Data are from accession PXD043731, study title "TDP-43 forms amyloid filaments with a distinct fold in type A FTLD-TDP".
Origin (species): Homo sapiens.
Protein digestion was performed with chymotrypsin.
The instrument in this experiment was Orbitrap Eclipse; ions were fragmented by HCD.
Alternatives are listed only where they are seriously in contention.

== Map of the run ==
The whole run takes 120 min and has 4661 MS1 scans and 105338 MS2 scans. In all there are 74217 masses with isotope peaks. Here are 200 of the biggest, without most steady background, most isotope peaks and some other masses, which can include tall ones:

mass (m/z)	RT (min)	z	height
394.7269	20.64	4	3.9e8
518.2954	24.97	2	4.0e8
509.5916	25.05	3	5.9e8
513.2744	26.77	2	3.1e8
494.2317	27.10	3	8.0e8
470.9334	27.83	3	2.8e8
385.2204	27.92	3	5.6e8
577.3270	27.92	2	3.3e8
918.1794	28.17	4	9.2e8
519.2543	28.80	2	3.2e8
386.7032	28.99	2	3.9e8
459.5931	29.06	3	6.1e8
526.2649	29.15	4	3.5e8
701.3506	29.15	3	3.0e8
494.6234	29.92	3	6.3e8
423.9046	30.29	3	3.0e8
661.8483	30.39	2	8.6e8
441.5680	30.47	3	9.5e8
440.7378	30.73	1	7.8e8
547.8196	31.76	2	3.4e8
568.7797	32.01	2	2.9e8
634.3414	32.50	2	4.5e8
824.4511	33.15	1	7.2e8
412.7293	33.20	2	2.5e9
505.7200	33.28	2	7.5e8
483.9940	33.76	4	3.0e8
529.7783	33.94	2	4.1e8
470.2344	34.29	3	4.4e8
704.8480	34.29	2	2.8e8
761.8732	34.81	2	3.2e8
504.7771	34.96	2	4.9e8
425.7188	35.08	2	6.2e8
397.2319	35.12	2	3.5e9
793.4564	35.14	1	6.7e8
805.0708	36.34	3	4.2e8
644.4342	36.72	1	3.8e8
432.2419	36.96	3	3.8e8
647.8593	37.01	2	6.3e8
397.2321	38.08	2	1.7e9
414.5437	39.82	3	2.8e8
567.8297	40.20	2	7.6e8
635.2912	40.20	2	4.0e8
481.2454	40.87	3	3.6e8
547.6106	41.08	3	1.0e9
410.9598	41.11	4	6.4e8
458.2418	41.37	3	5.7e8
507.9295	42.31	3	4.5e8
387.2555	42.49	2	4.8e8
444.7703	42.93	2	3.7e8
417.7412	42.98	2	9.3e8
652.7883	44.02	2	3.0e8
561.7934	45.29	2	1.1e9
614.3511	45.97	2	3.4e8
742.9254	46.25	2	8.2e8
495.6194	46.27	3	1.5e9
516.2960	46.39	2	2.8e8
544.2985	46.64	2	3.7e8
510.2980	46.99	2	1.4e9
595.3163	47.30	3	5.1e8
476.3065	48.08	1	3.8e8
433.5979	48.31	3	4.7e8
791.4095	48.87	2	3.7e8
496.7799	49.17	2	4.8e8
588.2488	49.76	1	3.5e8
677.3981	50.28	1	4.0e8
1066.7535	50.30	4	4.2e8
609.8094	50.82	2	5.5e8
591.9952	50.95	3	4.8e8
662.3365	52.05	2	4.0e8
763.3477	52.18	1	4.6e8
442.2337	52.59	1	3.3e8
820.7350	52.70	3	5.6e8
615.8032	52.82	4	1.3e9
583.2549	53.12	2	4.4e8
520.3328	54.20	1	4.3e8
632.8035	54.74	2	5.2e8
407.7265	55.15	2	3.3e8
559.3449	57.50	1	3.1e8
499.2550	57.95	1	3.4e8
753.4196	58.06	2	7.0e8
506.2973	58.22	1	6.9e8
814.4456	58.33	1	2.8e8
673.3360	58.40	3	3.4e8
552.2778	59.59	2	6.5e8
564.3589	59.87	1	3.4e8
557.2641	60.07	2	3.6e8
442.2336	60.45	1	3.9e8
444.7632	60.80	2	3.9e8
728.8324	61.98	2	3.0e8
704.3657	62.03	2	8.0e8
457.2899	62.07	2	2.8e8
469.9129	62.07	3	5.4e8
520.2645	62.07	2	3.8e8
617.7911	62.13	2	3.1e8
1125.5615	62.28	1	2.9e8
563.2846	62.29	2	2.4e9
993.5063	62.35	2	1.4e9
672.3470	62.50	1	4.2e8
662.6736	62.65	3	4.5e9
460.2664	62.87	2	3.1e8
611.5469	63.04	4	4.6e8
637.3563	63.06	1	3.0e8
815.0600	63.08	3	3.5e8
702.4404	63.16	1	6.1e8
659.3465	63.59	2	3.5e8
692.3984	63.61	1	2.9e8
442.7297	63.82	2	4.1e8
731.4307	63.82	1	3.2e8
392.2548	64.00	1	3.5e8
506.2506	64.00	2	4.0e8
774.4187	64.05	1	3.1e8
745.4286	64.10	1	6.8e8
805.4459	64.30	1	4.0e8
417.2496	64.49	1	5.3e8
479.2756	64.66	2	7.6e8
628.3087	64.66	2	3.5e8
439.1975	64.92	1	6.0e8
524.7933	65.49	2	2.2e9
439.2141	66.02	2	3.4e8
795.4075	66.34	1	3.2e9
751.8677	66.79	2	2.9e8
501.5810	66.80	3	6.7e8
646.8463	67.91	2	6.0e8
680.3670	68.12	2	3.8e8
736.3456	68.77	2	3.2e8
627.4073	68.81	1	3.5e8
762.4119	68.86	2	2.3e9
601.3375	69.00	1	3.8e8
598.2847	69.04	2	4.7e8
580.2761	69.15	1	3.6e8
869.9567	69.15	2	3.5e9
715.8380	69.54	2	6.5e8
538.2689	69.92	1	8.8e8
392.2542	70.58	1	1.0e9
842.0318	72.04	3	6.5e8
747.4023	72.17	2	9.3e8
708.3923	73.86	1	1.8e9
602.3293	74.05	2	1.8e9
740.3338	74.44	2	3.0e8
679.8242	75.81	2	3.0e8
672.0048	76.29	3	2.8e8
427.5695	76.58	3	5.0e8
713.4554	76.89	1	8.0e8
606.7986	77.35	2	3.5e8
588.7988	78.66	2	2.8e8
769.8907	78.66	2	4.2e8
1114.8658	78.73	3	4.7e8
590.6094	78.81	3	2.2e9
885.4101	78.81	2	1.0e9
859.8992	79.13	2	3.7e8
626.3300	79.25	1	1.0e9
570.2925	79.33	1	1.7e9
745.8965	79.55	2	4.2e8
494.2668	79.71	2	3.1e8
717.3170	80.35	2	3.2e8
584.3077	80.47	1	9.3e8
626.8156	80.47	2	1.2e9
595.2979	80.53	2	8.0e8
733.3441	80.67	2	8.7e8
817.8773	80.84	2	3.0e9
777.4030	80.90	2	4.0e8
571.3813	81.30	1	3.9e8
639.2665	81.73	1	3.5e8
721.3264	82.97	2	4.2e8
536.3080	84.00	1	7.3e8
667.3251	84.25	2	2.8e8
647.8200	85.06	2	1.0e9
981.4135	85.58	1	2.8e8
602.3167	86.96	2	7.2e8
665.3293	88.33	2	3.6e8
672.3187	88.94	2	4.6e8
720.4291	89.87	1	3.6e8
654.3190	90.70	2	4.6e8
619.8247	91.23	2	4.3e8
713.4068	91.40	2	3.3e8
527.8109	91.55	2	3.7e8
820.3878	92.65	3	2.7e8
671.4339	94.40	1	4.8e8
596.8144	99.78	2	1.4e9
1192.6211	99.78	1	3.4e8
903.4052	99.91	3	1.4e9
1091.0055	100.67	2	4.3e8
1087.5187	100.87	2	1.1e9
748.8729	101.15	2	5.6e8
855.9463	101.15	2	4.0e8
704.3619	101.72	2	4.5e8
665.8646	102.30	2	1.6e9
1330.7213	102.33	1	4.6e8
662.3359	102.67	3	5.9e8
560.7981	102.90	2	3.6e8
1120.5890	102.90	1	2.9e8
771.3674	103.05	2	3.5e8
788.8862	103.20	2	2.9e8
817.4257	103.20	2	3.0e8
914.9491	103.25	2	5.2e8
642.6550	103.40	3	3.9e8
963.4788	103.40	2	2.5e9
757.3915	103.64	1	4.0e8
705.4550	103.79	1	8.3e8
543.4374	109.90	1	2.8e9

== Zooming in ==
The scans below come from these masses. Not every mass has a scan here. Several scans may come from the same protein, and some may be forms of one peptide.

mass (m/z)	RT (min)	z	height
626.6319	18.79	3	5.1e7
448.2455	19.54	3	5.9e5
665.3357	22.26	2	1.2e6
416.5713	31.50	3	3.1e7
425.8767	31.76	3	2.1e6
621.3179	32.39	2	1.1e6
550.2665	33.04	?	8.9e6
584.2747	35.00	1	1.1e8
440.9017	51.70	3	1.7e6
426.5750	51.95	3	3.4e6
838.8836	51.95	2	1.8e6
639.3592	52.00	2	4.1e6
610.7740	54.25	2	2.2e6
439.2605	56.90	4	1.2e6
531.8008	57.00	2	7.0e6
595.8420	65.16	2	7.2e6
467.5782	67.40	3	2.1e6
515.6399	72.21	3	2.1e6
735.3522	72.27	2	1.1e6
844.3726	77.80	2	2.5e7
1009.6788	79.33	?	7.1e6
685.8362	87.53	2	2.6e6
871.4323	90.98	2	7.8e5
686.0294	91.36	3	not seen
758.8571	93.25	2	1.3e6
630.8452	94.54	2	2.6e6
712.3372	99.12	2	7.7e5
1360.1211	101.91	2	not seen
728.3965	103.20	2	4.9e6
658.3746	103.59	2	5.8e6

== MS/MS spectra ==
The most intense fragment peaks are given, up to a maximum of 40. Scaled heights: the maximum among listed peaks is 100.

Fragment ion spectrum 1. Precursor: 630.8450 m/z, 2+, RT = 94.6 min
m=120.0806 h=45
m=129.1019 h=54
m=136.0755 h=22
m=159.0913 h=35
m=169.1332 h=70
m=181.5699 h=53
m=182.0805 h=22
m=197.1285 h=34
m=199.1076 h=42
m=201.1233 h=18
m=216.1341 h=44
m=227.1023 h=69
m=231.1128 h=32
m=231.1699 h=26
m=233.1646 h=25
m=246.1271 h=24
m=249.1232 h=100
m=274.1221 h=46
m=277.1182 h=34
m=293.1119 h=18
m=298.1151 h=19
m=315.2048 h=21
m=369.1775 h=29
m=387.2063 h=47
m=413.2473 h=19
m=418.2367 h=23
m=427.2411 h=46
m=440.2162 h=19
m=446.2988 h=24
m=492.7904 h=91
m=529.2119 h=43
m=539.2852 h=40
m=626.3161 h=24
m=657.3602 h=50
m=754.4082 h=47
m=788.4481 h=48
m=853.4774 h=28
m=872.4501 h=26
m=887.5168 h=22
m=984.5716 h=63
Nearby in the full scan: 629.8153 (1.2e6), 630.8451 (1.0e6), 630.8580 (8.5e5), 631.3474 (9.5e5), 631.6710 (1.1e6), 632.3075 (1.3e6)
Match: EFPVGDAVSKVL
Est. probability: 0.90
From: Complement C4-A (C4A, P0C0L4) (or a close relative)
Fragment annotation:
120.0806  immonium F
231.1699  y2
249.1232  a2
277.1182  b2
315.2048  VSK internal
369.1775  PVGD internal
440.2162  PVGDA internal
446.2988  y4
492.7904  y10++
539.2852  PVGDAV internal
788.4481  y8
887.5168  y9
984.5716  y10

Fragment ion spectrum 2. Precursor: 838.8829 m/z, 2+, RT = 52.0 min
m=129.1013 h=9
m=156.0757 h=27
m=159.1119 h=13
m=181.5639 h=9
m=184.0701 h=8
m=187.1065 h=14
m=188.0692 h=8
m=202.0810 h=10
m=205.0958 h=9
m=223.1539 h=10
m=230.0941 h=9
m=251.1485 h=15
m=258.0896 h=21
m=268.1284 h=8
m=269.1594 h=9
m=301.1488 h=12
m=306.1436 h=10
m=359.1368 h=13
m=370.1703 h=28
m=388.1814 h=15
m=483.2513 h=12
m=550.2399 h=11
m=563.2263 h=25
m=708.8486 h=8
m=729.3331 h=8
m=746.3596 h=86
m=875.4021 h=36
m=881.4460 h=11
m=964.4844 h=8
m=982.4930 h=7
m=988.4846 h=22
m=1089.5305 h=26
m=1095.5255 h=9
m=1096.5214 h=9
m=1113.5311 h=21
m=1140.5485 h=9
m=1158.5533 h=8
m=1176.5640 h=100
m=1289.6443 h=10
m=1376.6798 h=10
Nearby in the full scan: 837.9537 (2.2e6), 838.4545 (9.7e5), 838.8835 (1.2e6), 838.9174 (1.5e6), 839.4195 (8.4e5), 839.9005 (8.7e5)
Match: TTNKEHAVTMPC[+57.0215]TW selected as M+1
Est. probability: 0.90
From: Guanine nucleotide-binding protein subunit beta-5 (GNB5, O14775)
Fragment annotation:
205.0958  y1
306.1436  y2
563.2263  y4
881.4460  b8
964.4844  b9-H2O
982.4930  b9
1095.5255  b10-H2O
1096.5214  b10-H2O isotope
1113.5311  b10

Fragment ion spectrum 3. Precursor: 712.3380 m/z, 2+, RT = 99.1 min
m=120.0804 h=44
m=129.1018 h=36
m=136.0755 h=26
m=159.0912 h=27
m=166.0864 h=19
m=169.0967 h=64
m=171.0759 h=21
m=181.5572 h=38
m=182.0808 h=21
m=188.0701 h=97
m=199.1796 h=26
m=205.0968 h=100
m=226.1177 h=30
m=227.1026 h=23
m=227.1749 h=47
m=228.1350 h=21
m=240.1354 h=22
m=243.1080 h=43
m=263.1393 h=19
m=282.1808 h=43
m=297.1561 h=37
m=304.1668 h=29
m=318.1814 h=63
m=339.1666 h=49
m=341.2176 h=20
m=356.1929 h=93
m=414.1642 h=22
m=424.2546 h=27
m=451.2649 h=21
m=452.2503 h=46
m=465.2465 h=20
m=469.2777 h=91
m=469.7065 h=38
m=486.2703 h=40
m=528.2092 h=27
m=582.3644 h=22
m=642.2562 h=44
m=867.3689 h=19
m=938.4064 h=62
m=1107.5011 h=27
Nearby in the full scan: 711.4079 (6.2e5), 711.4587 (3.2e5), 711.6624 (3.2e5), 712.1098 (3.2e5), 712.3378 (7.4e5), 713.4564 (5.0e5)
Match: NPSDPMPQAPALW
Est. probability: 0.99
From: Complement C4-A (C4A, P0C0L4) (or a close relative)
Fragment annotation:
159.0912  immonium W
205.0968  y1
240.1354  APA internal
282.1808  PAL internal
297.1561  PQA internal
318.1814  y2
414.1642  b4
465.2465  PQAPA internal
486.2703  y4
528.2092  PSDPM internal
642.2562  b6
867.3689  b8
938.4064  b9

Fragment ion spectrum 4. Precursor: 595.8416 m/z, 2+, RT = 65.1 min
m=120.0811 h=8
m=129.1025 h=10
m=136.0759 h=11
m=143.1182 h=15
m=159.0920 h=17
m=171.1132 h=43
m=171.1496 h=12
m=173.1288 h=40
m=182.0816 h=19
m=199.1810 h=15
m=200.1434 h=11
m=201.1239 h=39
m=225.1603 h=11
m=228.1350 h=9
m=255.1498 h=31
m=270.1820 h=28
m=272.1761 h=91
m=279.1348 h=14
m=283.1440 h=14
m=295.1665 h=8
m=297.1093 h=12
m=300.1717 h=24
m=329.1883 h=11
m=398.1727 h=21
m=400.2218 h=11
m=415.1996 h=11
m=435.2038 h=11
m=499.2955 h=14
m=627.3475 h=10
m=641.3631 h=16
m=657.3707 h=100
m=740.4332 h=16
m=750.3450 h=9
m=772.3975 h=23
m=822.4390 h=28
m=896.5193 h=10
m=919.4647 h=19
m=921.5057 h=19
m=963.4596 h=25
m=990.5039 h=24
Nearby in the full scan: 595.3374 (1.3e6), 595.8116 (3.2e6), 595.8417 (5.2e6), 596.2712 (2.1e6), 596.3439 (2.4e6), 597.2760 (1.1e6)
Match: VAVVGDKVQLY
Est. probability: 0.99
From: Arf-GAP with Rho-GAP domain, ANK repeat and PH domain-containing protein 1 (ARAP1, Q96P48)
Fragment annotation:
136.0759  immonium Y
143.1182  a2
171.1132  b2
182.0816  y1
270.1820  b3
295.1665  y2
400.2218  VGDK internal
822.4390  y7
896.5193  b9
921.5057  y8

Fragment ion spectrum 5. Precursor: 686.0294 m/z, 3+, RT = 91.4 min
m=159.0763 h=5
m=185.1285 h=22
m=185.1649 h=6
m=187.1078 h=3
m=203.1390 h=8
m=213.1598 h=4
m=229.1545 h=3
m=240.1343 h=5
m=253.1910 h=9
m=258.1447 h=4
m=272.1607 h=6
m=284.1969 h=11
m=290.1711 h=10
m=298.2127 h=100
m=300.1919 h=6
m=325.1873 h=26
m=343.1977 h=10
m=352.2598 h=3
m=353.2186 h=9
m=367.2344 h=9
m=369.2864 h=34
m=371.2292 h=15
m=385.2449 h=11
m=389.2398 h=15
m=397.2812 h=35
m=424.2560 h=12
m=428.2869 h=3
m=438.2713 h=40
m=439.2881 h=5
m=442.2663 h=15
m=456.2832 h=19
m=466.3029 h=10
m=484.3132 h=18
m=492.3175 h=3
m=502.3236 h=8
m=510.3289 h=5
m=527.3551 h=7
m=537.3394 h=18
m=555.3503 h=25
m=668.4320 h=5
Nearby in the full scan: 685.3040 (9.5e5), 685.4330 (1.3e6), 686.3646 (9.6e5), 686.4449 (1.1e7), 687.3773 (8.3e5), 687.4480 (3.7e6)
Match: VSALISINYYFMFLYVL
Est. probability: 0.75
Next best: something else - 0.25
Fragment annotation:
187.1078  b2
213.1598  y2-H2O
240.1343  b3-H2O
258.1447  b3
353.2186  b4-H2O
371.2292  b4
466.3029  b5-H2O
484.3132  b5

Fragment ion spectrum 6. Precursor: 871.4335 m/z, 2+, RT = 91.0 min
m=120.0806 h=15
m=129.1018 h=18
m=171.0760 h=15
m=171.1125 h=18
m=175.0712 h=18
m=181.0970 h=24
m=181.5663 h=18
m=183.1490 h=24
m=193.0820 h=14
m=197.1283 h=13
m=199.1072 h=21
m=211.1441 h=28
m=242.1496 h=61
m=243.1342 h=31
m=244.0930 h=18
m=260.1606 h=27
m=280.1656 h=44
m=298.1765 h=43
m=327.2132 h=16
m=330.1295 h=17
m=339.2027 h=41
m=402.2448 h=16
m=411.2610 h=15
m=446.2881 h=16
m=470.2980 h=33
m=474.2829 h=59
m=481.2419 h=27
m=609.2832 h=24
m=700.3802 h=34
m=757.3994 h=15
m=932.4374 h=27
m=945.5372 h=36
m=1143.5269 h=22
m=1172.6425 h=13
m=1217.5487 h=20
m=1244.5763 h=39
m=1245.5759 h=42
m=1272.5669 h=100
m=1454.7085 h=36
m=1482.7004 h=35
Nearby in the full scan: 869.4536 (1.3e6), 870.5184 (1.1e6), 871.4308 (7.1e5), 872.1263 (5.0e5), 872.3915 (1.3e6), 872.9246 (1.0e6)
Match: RAVFPEGPC[+57.0215]EEPLQL
Est. probability: 0.99
From: Arf-GAP with Rho-GAP domain, ANK repeat and PH domain-containing protein 1 (ARAP1, Q96P48)
Fragment annotation:
120.0806  immonium F
242.1496  y2-H2O
243.1342  y2-NH3
260.1606  y2
327.2132  b3
339.2027  PLQ internal
446.2881  a4
470.2980  y4
474.2829  b4
700.3802  b6
757.3994  b7
1143.5269  b10
1244.5763  a11
1245.5759  a11 isotope
1272.5669  b11
1454.7085  a13
1482.7004  b13

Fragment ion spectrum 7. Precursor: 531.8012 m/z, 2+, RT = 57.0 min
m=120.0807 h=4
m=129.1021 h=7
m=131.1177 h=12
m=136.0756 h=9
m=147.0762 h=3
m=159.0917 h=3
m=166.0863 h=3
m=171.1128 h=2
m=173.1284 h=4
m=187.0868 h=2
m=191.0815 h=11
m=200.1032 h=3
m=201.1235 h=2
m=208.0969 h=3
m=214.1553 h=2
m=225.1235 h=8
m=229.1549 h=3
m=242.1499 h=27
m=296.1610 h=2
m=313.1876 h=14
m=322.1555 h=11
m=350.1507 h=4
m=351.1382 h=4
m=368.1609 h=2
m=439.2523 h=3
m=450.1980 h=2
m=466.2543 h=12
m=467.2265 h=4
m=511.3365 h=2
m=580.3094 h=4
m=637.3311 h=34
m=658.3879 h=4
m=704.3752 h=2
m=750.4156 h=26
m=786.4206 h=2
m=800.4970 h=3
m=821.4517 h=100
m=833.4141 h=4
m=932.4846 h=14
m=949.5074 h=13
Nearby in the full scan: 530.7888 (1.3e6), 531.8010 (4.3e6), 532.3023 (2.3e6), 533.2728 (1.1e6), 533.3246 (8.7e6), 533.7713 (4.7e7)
Match: IQAIGLREY
Est. probability: 0.98
From: Liprin-alpha-2 (PPFIA2, O75334)
Fragment annotation:
136.0756  immonium Y
171.1128  IG internal
200.1032  QA internal
214.1553  a2
225.1235  b2-NH3
242.1499  b2
296.1610  b3-NH3
313.1876  b3
450.1980  y3-NH3
466.2543  y8-H2O++
467.2265  y3
580.3094  y4
637.3311  y5
750.4156  y6
821.4517  y7
932.4846  y8-NH3
949.5074  y8

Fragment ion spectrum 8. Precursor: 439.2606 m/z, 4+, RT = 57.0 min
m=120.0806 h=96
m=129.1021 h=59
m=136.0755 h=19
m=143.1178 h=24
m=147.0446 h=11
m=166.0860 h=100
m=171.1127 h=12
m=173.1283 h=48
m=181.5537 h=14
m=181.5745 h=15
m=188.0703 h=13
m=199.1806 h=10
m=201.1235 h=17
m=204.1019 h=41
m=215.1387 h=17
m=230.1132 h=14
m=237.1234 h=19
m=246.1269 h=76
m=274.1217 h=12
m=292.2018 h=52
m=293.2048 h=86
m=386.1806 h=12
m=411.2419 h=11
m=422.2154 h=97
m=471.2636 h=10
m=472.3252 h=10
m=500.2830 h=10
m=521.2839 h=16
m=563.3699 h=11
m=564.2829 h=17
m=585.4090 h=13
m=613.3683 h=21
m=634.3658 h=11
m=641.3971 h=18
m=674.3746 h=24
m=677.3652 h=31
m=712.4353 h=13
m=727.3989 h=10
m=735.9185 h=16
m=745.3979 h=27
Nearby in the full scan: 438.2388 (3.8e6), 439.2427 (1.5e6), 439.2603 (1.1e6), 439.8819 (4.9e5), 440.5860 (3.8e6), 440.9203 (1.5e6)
Match: LAVEEDKQQKIARLL
Est. probability: 0.90
From: Calcium homeostasis endoplasmic reticulum protein (CHERP, Q8IWX8)
Fragment annotation:
293.2048  y5++
472.3252  y4
585.4090  y5
727.3989  y12-NH3++
735.9185  y12++

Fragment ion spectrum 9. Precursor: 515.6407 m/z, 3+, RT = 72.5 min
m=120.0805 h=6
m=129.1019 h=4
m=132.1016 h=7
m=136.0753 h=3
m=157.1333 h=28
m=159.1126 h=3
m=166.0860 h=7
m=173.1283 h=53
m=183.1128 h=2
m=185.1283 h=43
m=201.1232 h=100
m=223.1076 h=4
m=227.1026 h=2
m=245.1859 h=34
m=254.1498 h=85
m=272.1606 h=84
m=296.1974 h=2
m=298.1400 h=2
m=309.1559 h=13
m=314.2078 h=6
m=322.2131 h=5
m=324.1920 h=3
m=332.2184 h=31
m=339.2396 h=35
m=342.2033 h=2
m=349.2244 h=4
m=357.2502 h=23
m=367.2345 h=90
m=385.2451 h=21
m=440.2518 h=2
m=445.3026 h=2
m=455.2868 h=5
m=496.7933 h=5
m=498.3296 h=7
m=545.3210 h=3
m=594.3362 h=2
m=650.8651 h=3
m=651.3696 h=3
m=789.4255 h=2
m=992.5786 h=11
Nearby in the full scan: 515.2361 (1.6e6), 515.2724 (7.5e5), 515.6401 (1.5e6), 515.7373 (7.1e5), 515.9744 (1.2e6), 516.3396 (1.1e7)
Match: KKVPEPEAIPPNIL
Est. probability: 0.90
From: Plasma membrane calcium-transporting ATPase 1 (ATP2B1, P20020)
Fragment annotation:
129.1019  b2++
132.1016  y1
245.1859  y2
339.2396  b3-NH3
342.2033  y3-NH3
440.2518  b8++
496.7933  b9++
545.3210  b10++
650.8651  b12++
651.3696  b12++ isotope
992.5786  b9

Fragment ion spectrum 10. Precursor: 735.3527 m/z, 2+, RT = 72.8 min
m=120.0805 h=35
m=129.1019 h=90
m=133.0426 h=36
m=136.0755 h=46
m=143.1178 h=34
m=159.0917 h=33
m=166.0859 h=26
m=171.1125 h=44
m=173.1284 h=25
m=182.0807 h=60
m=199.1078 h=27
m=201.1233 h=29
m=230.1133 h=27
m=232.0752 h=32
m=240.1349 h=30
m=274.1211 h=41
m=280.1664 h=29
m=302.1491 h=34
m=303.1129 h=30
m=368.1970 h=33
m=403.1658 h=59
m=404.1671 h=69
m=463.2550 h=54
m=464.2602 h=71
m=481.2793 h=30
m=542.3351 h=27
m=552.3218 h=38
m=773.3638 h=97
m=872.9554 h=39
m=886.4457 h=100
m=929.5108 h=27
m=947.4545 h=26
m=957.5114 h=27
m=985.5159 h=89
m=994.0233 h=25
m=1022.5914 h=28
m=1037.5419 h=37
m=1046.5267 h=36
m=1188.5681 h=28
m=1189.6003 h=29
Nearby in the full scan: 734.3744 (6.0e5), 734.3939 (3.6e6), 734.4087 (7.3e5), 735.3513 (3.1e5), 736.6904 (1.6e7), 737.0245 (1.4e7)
Match: ARIEGDMIVC[+57.0215]AAY selected as M+1
Est. probability: 0.85
Next best: something else - 0.15
From: Large ribosomal subunit protein uL18 (RPL5, P46777)
Fragment annotation:
133.0426  immonium C(cam)
136.0755  immonium Y
182.0807  y1
303.1129  C[+57.0215]AA internal
773.3638  b7
886.4457  b8
985.5159  b9

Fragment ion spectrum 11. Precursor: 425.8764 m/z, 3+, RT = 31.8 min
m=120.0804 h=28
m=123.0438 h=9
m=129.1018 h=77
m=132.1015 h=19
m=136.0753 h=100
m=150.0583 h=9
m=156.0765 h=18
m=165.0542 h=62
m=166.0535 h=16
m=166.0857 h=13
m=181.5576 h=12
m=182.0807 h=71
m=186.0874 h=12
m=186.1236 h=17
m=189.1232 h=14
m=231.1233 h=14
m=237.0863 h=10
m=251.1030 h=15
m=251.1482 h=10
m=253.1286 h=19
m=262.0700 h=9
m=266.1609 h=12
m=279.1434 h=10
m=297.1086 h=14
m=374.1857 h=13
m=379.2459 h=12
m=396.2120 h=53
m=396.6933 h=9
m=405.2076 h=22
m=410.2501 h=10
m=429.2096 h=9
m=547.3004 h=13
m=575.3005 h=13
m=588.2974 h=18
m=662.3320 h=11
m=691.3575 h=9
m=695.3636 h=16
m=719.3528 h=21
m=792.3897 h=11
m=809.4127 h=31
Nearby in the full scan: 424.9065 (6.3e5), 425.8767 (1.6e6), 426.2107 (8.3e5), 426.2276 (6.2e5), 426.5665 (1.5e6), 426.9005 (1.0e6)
Match: KHIMGQNVADY
Est. probability: 0.99
From: Large ribosomal subunit protein uL18 (RPL5, P46777)
Fragment annotation:
136.0753  immonium Y
182.0807  y1
266.1609  b2
297.1086  y2
379.2459  b3
396.6933  b7-NH3++
405.2076  b7++
695.3636  b6
792.3897  b7-NH3
809.4127  b7

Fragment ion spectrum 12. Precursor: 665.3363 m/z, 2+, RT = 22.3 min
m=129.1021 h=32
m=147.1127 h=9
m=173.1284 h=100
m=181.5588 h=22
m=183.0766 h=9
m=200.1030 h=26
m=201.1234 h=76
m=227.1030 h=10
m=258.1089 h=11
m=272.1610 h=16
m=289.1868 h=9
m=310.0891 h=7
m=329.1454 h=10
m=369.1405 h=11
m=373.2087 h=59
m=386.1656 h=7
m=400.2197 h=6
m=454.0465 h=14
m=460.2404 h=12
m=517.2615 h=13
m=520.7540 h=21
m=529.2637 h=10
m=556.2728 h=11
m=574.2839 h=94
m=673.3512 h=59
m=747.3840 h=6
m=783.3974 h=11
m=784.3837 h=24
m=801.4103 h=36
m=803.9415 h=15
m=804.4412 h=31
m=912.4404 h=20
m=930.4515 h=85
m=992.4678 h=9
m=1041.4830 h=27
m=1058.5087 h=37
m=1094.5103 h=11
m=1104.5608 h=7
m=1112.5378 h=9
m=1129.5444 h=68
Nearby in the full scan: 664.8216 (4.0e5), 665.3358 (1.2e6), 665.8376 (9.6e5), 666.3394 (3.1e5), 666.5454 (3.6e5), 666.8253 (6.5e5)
Match: SLAQEQVGGSPEK
Est. probability: 0.99
From: Complement C4-A (C4A, P0C0L4) (or a close relative)
Fragment annotation:
129.1021  y1-H2O
147.1127  y1
173.1284  a2
200.1030  AQ internal
201.1234  b2
227.1030  PE internal
258.1089  QE internal
272.1610  b3
329.1454  AQE internal
373.2087  y3
386.1656  QEQ internal
400.2197  b4
460.2404  y4
517.2615  y5
520.7540  y10-H2O++
529.2637  b5
556.2728  y6-H2O
574.2839  y6
673.3512  y7
783.3974  y8-H2O
784.3837  y8-NH3
801.4103  y8
912.4404  y9-H2O
930.4515  y9
1041.4830  y10-NH3
1058.5087  y10
1129.5444  y11

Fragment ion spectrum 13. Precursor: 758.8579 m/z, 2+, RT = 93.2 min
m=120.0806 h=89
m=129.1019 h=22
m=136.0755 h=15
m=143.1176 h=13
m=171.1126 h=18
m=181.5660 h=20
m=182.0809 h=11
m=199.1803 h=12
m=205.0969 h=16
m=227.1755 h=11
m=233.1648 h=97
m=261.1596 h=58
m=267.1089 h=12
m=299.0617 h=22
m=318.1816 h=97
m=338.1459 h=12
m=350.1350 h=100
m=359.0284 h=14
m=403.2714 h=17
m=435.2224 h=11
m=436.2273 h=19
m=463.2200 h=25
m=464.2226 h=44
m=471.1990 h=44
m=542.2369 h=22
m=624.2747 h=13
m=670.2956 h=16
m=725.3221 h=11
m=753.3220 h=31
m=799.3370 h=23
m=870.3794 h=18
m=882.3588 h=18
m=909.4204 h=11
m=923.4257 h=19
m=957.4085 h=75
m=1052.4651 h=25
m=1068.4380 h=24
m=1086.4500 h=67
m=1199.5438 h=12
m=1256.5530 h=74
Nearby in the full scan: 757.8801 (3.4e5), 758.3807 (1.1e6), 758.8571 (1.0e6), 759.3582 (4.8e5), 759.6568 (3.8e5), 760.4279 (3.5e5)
Match: LFGLESAEQAHEW
Est. probability: 0.99
From: Arf-GAP with Rho-GAP domain, ANK repeat and PH domain-containing protein 1 (ARAP1, Q96P48)
Fragment annotation:
120.0806  immonium F
143.1176  GL-CO internal
171.1126  GL internal
205.0969  y1
233.1648  a2
261.1596  b2
267.1089  HE internal
318.1816  b3
338.1459  AHE internal
471.1990  y3
542.2369  y4
670.2956  y5
799.3370  y6
870.3794  y7
957.4085  y8
1068.4380  y9-H2O
1086.4500  y9
1199.5438  y10
1256.5530  y11

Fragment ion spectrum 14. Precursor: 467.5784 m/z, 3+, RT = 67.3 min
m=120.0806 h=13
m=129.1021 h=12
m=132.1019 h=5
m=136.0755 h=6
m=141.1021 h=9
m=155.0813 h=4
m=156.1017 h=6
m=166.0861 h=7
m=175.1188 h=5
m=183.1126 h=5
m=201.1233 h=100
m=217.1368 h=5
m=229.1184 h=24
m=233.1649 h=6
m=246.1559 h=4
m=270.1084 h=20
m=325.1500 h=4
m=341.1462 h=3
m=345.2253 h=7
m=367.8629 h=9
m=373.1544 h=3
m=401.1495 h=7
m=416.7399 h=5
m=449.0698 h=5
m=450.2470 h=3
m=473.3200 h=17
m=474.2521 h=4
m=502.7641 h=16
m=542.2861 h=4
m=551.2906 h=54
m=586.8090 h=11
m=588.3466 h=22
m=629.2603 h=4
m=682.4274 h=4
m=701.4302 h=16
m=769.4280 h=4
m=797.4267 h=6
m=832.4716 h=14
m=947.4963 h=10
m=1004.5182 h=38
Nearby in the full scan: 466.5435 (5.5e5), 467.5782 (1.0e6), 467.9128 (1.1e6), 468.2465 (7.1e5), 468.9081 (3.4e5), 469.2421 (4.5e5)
Match: DIAPGDMLDKVAR
Est. probability: 0.99
From: tRNA N6-adenosine threonylcarbamoyltransferase, mitochondrial (OSGEPL1, Q9H4B0)
Fragment annotation:
155.0813  PG internal
175.1188  y1
201.1233  a2
229.1184  b2
246.1559  y2
270.1084  PGD internal
341.1462  APGD internal
345.2253  y3
367.8629  y10+++
401.1495  PGDM internal
416.7399  y7++
473.3200  y4
474.2521  y8++
502.7641  y9++
542.2861  y10-H2O++
551.2906  y10++
586.8090  y11++
588.3466  y5
629.2603  PGDMLD internal
701.4302  y6
832.4716  y7
947.4963  y8
1004.5182  y9

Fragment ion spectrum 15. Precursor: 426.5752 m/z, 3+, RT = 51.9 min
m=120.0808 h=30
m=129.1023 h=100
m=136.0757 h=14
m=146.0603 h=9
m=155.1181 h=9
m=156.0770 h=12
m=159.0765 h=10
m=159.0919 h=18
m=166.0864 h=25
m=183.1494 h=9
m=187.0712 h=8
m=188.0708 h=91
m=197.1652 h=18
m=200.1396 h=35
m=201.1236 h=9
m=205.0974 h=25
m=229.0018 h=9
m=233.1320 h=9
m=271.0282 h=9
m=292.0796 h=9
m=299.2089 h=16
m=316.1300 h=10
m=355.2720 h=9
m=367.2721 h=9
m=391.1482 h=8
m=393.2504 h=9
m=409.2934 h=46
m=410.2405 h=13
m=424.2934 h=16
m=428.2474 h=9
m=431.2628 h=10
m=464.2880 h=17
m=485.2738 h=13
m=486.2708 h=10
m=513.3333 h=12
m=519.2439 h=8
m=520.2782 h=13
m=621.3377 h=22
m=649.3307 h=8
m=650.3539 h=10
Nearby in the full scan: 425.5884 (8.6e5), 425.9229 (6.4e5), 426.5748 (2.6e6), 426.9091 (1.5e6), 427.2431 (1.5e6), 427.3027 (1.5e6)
Match: KILSAN[+0.9840]GEAKVF
Est. probability: 0.98
From: Plasma membrane calcium-transporting ATPase 1 (ATP2B1, P20020)
Fragment annotation:
120.0808  immonium F
166.0864  y1
355.2720  b3
393.2504  y3
424.2934  b4-H2O
464.2880  y4
650.3539  y6

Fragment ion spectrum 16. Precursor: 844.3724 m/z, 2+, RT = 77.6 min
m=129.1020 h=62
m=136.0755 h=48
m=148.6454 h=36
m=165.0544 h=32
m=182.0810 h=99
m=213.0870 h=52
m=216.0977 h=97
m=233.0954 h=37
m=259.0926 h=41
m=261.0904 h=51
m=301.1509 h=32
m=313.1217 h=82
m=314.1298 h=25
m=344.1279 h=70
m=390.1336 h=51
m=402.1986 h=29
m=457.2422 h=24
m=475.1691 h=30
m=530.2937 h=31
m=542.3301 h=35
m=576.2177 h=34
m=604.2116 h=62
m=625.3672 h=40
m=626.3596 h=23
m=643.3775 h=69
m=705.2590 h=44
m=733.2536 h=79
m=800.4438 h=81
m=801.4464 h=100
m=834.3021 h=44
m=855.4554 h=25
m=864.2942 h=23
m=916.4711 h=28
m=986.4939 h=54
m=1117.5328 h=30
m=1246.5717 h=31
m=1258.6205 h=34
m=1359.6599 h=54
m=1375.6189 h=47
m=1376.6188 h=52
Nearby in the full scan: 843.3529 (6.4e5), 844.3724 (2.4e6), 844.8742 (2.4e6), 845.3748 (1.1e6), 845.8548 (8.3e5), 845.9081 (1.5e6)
Match: IKNSVTPDMMEEMY
Est. probability: 0.99
From: Large ribosomal subunit protein uL18 (RPL5, P46777)
Fragment annotation:
136.0755  immonium Y
182.0810  y1
301.1509  NSV internal
313.1217  y2
344.1279  PDM internal
390.1336  MEE internal
402.1986  NSVT internal
475.1691  PDMM internal
542.3301  b5
604.2116  PDMME internal
625.3672  b6-H2O
643.3775  b6
733.2536  PDMMEE internal
855.4554  b8
986.4939  b9
1117.5328  b10
1246.5717  b11
1375.6189  b12
1376.6188  b12 isotope

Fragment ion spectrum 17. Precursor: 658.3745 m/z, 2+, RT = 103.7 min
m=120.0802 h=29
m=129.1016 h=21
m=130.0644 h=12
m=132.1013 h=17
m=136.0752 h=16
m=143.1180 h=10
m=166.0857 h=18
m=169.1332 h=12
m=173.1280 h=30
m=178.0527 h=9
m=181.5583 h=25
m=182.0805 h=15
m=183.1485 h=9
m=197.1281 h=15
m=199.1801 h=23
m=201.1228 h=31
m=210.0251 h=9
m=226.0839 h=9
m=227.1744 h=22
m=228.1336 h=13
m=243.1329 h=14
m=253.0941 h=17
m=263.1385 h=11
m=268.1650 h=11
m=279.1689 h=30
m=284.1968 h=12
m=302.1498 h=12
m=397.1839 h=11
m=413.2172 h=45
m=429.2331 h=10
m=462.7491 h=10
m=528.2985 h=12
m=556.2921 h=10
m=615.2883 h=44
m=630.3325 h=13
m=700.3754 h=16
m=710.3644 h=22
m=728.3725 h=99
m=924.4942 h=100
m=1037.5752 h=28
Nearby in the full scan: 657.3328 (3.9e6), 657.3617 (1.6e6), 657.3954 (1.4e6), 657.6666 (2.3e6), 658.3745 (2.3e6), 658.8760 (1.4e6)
Match: TAHSFALPVIIF
Est. probability: 0.99
From: V-type proton ATPase subunit e 2 (ATP6V0E2, Q8NHE4)
Fragment annotation:
120.0802  immonium F
166.0857  y1
169.1332  PV-CO internal
197.1281  PV internal
199.1801  II-CO internal
227.1744  II internal
279.1689  y2
397.1839  b4
413.2172  b8++
462.7491  b9++
615.2883  b6
700.3754  a7
710.3644  b7-H2O
728.3725  b7
924.4942  b9
1037.5752  b10

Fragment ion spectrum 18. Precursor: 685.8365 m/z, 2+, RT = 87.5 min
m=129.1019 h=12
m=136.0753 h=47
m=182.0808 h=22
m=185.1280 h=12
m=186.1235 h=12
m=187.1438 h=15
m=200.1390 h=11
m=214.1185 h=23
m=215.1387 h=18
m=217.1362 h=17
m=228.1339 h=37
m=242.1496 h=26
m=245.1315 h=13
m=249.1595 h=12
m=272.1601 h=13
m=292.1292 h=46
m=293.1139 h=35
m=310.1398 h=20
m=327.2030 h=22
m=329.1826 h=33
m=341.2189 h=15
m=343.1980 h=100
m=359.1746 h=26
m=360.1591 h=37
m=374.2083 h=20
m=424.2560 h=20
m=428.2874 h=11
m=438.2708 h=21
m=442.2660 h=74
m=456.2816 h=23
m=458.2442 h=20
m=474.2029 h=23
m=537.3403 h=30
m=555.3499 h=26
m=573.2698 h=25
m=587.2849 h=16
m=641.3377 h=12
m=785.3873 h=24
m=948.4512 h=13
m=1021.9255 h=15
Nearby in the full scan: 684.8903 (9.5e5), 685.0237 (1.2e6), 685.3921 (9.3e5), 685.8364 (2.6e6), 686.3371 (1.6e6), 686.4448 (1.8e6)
Match: LAEC[+57.0215]TPIYIQY
Est. probability: 0.99
From: Plasma membrane calcium-transporting ATPase 1 (ATP2B1, P20020)
Fragment annotation:
136.0753  immonium Y
182.0808  y1
185.1280  b2
292.1292  y2-H2O
293.1139  y2-NH3
310.1398  y2
474.2029  b4
785.3873  b7
948.4512  b8

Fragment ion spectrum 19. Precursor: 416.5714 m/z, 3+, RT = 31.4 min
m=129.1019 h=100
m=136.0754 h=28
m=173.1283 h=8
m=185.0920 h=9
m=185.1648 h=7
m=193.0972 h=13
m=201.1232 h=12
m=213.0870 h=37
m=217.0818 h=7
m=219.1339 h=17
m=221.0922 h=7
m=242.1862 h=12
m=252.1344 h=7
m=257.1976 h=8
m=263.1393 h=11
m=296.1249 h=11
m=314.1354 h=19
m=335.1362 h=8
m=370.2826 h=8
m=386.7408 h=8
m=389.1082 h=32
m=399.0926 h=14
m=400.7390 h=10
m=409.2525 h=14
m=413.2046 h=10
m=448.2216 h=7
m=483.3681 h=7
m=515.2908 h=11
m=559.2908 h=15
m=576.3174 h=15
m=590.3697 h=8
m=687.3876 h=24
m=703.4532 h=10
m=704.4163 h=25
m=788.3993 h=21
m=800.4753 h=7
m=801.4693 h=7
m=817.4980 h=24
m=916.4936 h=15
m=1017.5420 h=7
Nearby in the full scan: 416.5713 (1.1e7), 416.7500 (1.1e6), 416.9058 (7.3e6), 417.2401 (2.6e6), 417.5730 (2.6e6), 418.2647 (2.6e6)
Match: no peptide assigned

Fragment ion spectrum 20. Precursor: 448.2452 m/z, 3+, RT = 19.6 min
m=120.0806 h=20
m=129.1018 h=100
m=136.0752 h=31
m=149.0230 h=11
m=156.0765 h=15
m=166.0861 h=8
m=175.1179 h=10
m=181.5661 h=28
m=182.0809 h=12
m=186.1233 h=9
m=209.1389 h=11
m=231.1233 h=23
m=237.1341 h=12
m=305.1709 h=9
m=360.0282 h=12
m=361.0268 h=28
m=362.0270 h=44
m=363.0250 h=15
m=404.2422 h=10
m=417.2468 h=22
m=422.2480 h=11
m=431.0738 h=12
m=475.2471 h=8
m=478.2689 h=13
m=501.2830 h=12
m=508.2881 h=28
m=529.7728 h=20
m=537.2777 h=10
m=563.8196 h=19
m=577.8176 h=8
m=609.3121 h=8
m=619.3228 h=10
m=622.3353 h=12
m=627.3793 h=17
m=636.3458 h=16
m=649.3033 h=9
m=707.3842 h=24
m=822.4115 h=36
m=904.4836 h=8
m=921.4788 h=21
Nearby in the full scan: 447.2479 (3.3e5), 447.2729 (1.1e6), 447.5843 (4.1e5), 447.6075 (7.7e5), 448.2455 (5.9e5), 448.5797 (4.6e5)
Match: VGKHVDAQGRIY
Est. probability: 0.99
From: Ubiquitin-conjugating enzyme E2 variant 3 (UEVLD, Q8IX04)
Fragment annotation:
129.1018  a2
136.0752  immonium Y
182.0809  y1
186.1233  GK internal
209.1389  HV-CO internal
237.1341  HV internal
404.2422  b4-H2O
422.2480  b4
508.2881  y4
529.7728  y9++
619.3228  b6-NH3
622.3353  y11++
636.3458  b6
707.3842  b7
822.4115  y7
921.4788  y8

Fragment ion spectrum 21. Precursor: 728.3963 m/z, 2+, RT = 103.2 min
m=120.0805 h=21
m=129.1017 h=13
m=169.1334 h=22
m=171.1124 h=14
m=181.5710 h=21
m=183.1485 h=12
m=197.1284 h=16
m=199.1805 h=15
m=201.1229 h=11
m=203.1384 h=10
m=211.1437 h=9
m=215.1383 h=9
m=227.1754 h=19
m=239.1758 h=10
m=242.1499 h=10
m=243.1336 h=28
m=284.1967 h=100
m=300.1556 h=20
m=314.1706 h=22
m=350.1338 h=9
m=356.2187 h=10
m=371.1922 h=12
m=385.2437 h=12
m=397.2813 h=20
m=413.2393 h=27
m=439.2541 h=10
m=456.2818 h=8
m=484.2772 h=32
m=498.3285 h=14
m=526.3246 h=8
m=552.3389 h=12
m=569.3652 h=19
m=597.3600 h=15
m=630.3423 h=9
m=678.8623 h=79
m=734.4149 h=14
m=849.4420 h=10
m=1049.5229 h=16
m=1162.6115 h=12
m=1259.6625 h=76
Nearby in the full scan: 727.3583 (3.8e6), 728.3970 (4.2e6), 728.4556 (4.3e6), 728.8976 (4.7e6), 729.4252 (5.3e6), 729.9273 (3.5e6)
Match: VPPLAEDLLARDF
Est. probability: 0.99
From: Arf-GAP with Rho-GAP domain, ANK repeat and PH domain-containing protein 1 (ARAP1, Q96P48)
Fragment annotation:
120.0805  immonium F
169.1334  a2
197.1284  b2
314.1706  LAE internal
413.2393  DLLA internal
630.3423  y11++
678.8623  y12++
734.4149  y6
849.4420  y7
1049.5229  y9
1162.6115  y10
1259.6625  y11

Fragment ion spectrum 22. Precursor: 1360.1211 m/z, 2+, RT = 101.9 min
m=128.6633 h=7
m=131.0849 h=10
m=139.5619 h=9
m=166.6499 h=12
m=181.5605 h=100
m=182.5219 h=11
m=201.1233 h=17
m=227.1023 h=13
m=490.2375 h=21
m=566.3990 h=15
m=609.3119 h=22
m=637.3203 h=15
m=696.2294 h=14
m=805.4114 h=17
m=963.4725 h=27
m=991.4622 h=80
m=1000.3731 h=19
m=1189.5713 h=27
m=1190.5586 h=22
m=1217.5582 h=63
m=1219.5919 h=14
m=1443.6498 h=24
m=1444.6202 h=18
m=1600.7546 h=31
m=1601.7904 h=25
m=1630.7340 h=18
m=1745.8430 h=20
Match: AFRDFPAGEPEPEWDNENDIVTGL selected as M+1
Est. probability: 0.90
From: Plasma membrane calcium-transporting ATPase 1 (ATP2B1, P20020)
Fragment annotation:
490.2375  b4
609.3119  a5
637.3203  b5
805.4114  b7
963.4725  a9
991.4622  b9
1189.5713  a11
1217.5582  b11
1443.6498  b13
1630.7340  y14

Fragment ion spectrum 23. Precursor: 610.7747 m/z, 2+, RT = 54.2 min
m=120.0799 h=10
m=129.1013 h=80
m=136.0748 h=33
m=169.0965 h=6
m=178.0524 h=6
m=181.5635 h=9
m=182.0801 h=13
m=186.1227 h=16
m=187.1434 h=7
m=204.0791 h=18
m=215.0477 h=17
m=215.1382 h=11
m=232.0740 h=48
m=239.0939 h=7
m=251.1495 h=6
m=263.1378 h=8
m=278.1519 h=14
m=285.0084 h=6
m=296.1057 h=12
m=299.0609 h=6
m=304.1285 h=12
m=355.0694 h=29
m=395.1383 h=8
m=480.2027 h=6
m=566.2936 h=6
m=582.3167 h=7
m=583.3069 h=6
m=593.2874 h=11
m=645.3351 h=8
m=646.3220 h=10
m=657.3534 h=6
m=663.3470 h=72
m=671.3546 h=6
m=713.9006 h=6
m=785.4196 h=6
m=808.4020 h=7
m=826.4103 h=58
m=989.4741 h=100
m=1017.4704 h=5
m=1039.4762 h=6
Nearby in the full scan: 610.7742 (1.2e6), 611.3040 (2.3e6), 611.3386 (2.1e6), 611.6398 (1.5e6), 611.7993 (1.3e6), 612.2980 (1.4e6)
Match: AC[+57.0215]YYPRVEY
Est. probability: 0.99
From: Complement C4-A (C4A, P0C0L4) (or a close relative)
Fragment annotation:
136.0748  immonium Y
182.0801  y1
204.0791  a2
232.0740  b2
395.1383  b3
566.2936  y4
645.3351  y5-H2O
646.3220  y5-NH3
663.3470  y5
808.4020  y6-H2O
826.4103  y6
989.4741  y7
1039.4762  b8

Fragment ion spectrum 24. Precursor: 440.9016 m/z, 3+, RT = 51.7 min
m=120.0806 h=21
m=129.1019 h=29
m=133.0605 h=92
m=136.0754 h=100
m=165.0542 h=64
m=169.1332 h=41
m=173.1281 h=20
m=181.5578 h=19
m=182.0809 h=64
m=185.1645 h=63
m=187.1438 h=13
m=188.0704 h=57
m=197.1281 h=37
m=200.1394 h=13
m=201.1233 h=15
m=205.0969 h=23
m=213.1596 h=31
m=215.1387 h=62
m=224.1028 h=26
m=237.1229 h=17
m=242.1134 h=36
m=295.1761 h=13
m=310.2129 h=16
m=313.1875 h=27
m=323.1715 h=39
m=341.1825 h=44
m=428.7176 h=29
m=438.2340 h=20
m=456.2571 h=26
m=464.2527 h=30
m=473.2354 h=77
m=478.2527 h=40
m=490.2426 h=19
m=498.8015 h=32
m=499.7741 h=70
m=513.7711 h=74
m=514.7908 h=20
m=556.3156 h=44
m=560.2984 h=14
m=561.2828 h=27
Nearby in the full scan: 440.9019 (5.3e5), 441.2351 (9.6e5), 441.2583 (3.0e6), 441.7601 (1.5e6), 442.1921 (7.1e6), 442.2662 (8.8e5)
Match: DLRADREVAIY
Est. probability: 0.99
From: Guanine nucleotide-binding protein subunit beta-5 (GNB5, O14775)
Fragment annotation:
136.0754  immonium Y
182.0809  y1
201.1233  a2
428.7176  b7++
456.2571  b4
478.2527  b8++
513.7711  b9++

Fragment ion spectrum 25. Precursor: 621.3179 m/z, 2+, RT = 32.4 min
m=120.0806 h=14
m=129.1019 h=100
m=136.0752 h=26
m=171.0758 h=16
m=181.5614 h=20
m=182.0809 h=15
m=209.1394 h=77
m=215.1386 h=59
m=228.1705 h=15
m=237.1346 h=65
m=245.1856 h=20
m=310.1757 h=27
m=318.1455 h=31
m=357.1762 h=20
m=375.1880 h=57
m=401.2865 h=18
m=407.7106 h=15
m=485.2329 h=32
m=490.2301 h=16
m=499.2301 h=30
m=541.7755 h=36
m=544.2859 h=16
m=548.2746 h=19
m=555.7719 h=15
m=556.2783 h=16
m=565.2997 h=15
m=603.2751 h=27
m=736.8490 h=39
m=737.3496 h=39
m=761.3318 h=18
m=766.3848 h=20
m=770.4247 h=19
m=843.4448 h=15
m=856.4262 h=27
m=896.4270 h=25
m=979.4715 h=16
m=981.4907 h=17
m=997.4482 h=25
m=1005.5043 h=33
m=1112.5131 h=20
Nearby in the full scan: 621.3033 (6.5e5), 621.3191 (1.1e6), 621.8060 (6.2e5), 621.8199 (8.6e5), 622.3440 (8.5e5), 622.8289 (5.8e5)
Match: HVGNKTEC[+57.0215]ALL
Est. probability: 0.75
Next best: something else - 0.25
From: Plasma membrane calcium-transporting ATPase 1 (ATP2B1, P20020), if the peptide is right
Fragment annotation:
209.1394  a2
237.1346  b2
245.1856  y2
499.2301  b9++
555.7719  b10++
556.2783  b10++ isotope
766.3848  b7
997.4482  b9
1005.5043  y9

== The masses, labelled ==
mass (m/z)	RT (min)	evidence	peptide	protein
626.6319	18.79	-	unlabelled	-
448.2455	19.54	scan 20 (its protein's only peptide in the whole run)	VGKHVDAQGRIY	UEVLD (rests on one peptide)
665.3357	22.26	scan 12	SLAQEQVGGSPEK	C4A (or a close relative)
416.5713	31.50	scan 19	unlabelled	-
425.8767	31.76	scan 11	KHIMGQNVADY	RPL5
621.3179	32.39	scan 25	HVGNKTEC[+57.0215]ALL (uncertain)	ATP2B1, if the peptide is right
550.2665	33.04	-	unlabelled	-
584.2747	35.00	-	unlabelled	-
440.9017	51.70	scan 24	DLRADREVAIY	GNB5
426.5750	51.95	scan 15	KILSAN[+0.9840]GEAKVF	ATP2B1
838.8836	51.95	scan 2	TTNKEHAVTMPC[+57.0215]TW selected as M+1	GNB5
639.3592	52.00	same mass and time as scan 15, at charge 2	KILSAN[+0.9840]GEAKVF	ATP2B1
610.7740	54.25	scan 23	AC[+57.0215]YYPRVEY	C4A (or a close relative)
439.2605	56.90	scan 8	LAVEEDKQQKIARLL	CHERP
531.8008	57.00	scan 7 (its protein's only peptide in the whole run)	IQAIGLREY	PPFIA2 (rests on one peptide)
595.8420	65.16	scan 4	VAVVGDKVQLY	ARAP1
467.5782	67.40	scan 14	DIAPGDMLDKVAR	OSGEPL1
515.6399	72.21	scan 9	KKVPEPEAIPPNIL	ATP2B1
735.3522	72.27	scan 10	ARIEGDMIVC[+57.0215]AAY selected as M+1	RPL5
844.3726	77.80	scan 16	IKNSVTPDMMEEMY	RPL5
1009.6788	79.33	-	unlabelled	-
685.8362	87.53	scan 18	LAEC[+57.0215]TPIYIQY	ATP2B1
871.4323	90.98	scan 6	RAVFPEGPC[+57.0215]EEPLQL	ARAP1
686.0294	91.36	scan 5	VSALISINYYFMFLYVL (uncertain)	-
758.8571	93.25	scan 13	LFGLESAEQAHEW	ARAP1
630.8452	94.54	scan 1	EFPVGDAVSKVL	C4A (or a close relative)
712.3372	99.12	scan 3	NPSDPMPQAPALW	C4A (or a close relative)
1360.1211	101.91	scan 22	AFRDFPAGEPEPEWDNENDIVTGL selected as M+1	ATP2B1
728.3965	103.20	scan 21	VPPLAEDLLARDF	ARAP1
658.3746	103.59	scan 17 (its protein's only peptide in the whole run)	TAHSFALPVIIF	ATP6V0E2 (rests on one peptide)

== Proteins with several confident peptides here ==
- Scans 1, 3, 12 and 23: 4 peptides of Complement C4-A (C4A, P0C0L4). These scans cover residues 920-931, 1087-1099, 1249-1261 and 1617-1625 of its 1744 residues. Each could also come from a close relative.
- Scans 2 and 24: 2 peptides of Guanine nucleotide-binding protein subunit beta-5 (GNB5, O14775). These scans cover residues 136-149 and 309-319 of its 395 residues.
- Scans 4, 6, 13 and 21: 4 peptides of Arf-GAP with Rho-GAP domain, ANK repeat and PH domain-containing protein 1 (ARAP1, Q96P48). These scans cover residues 458-468, 829-841, 850-862 and 892-906 of its 1450 residues.
- Scans 9, 15, 18 and 22: 4 peptides of Plasma membrane calcium-transporting ATPase 1 (ATP2B1, P20020). These scans cover residues 405-415, 498-511, 613-624 and 651-674 of its 1220 residues. Scan 25 may belong here too.
- Scans 10, 11 and 16: 3 peptides of Large ribosomal subunit protein uL18 (RPL5, P46777). These scans cover residues 67-79, 197-207 and 227-240 of its 297 residues.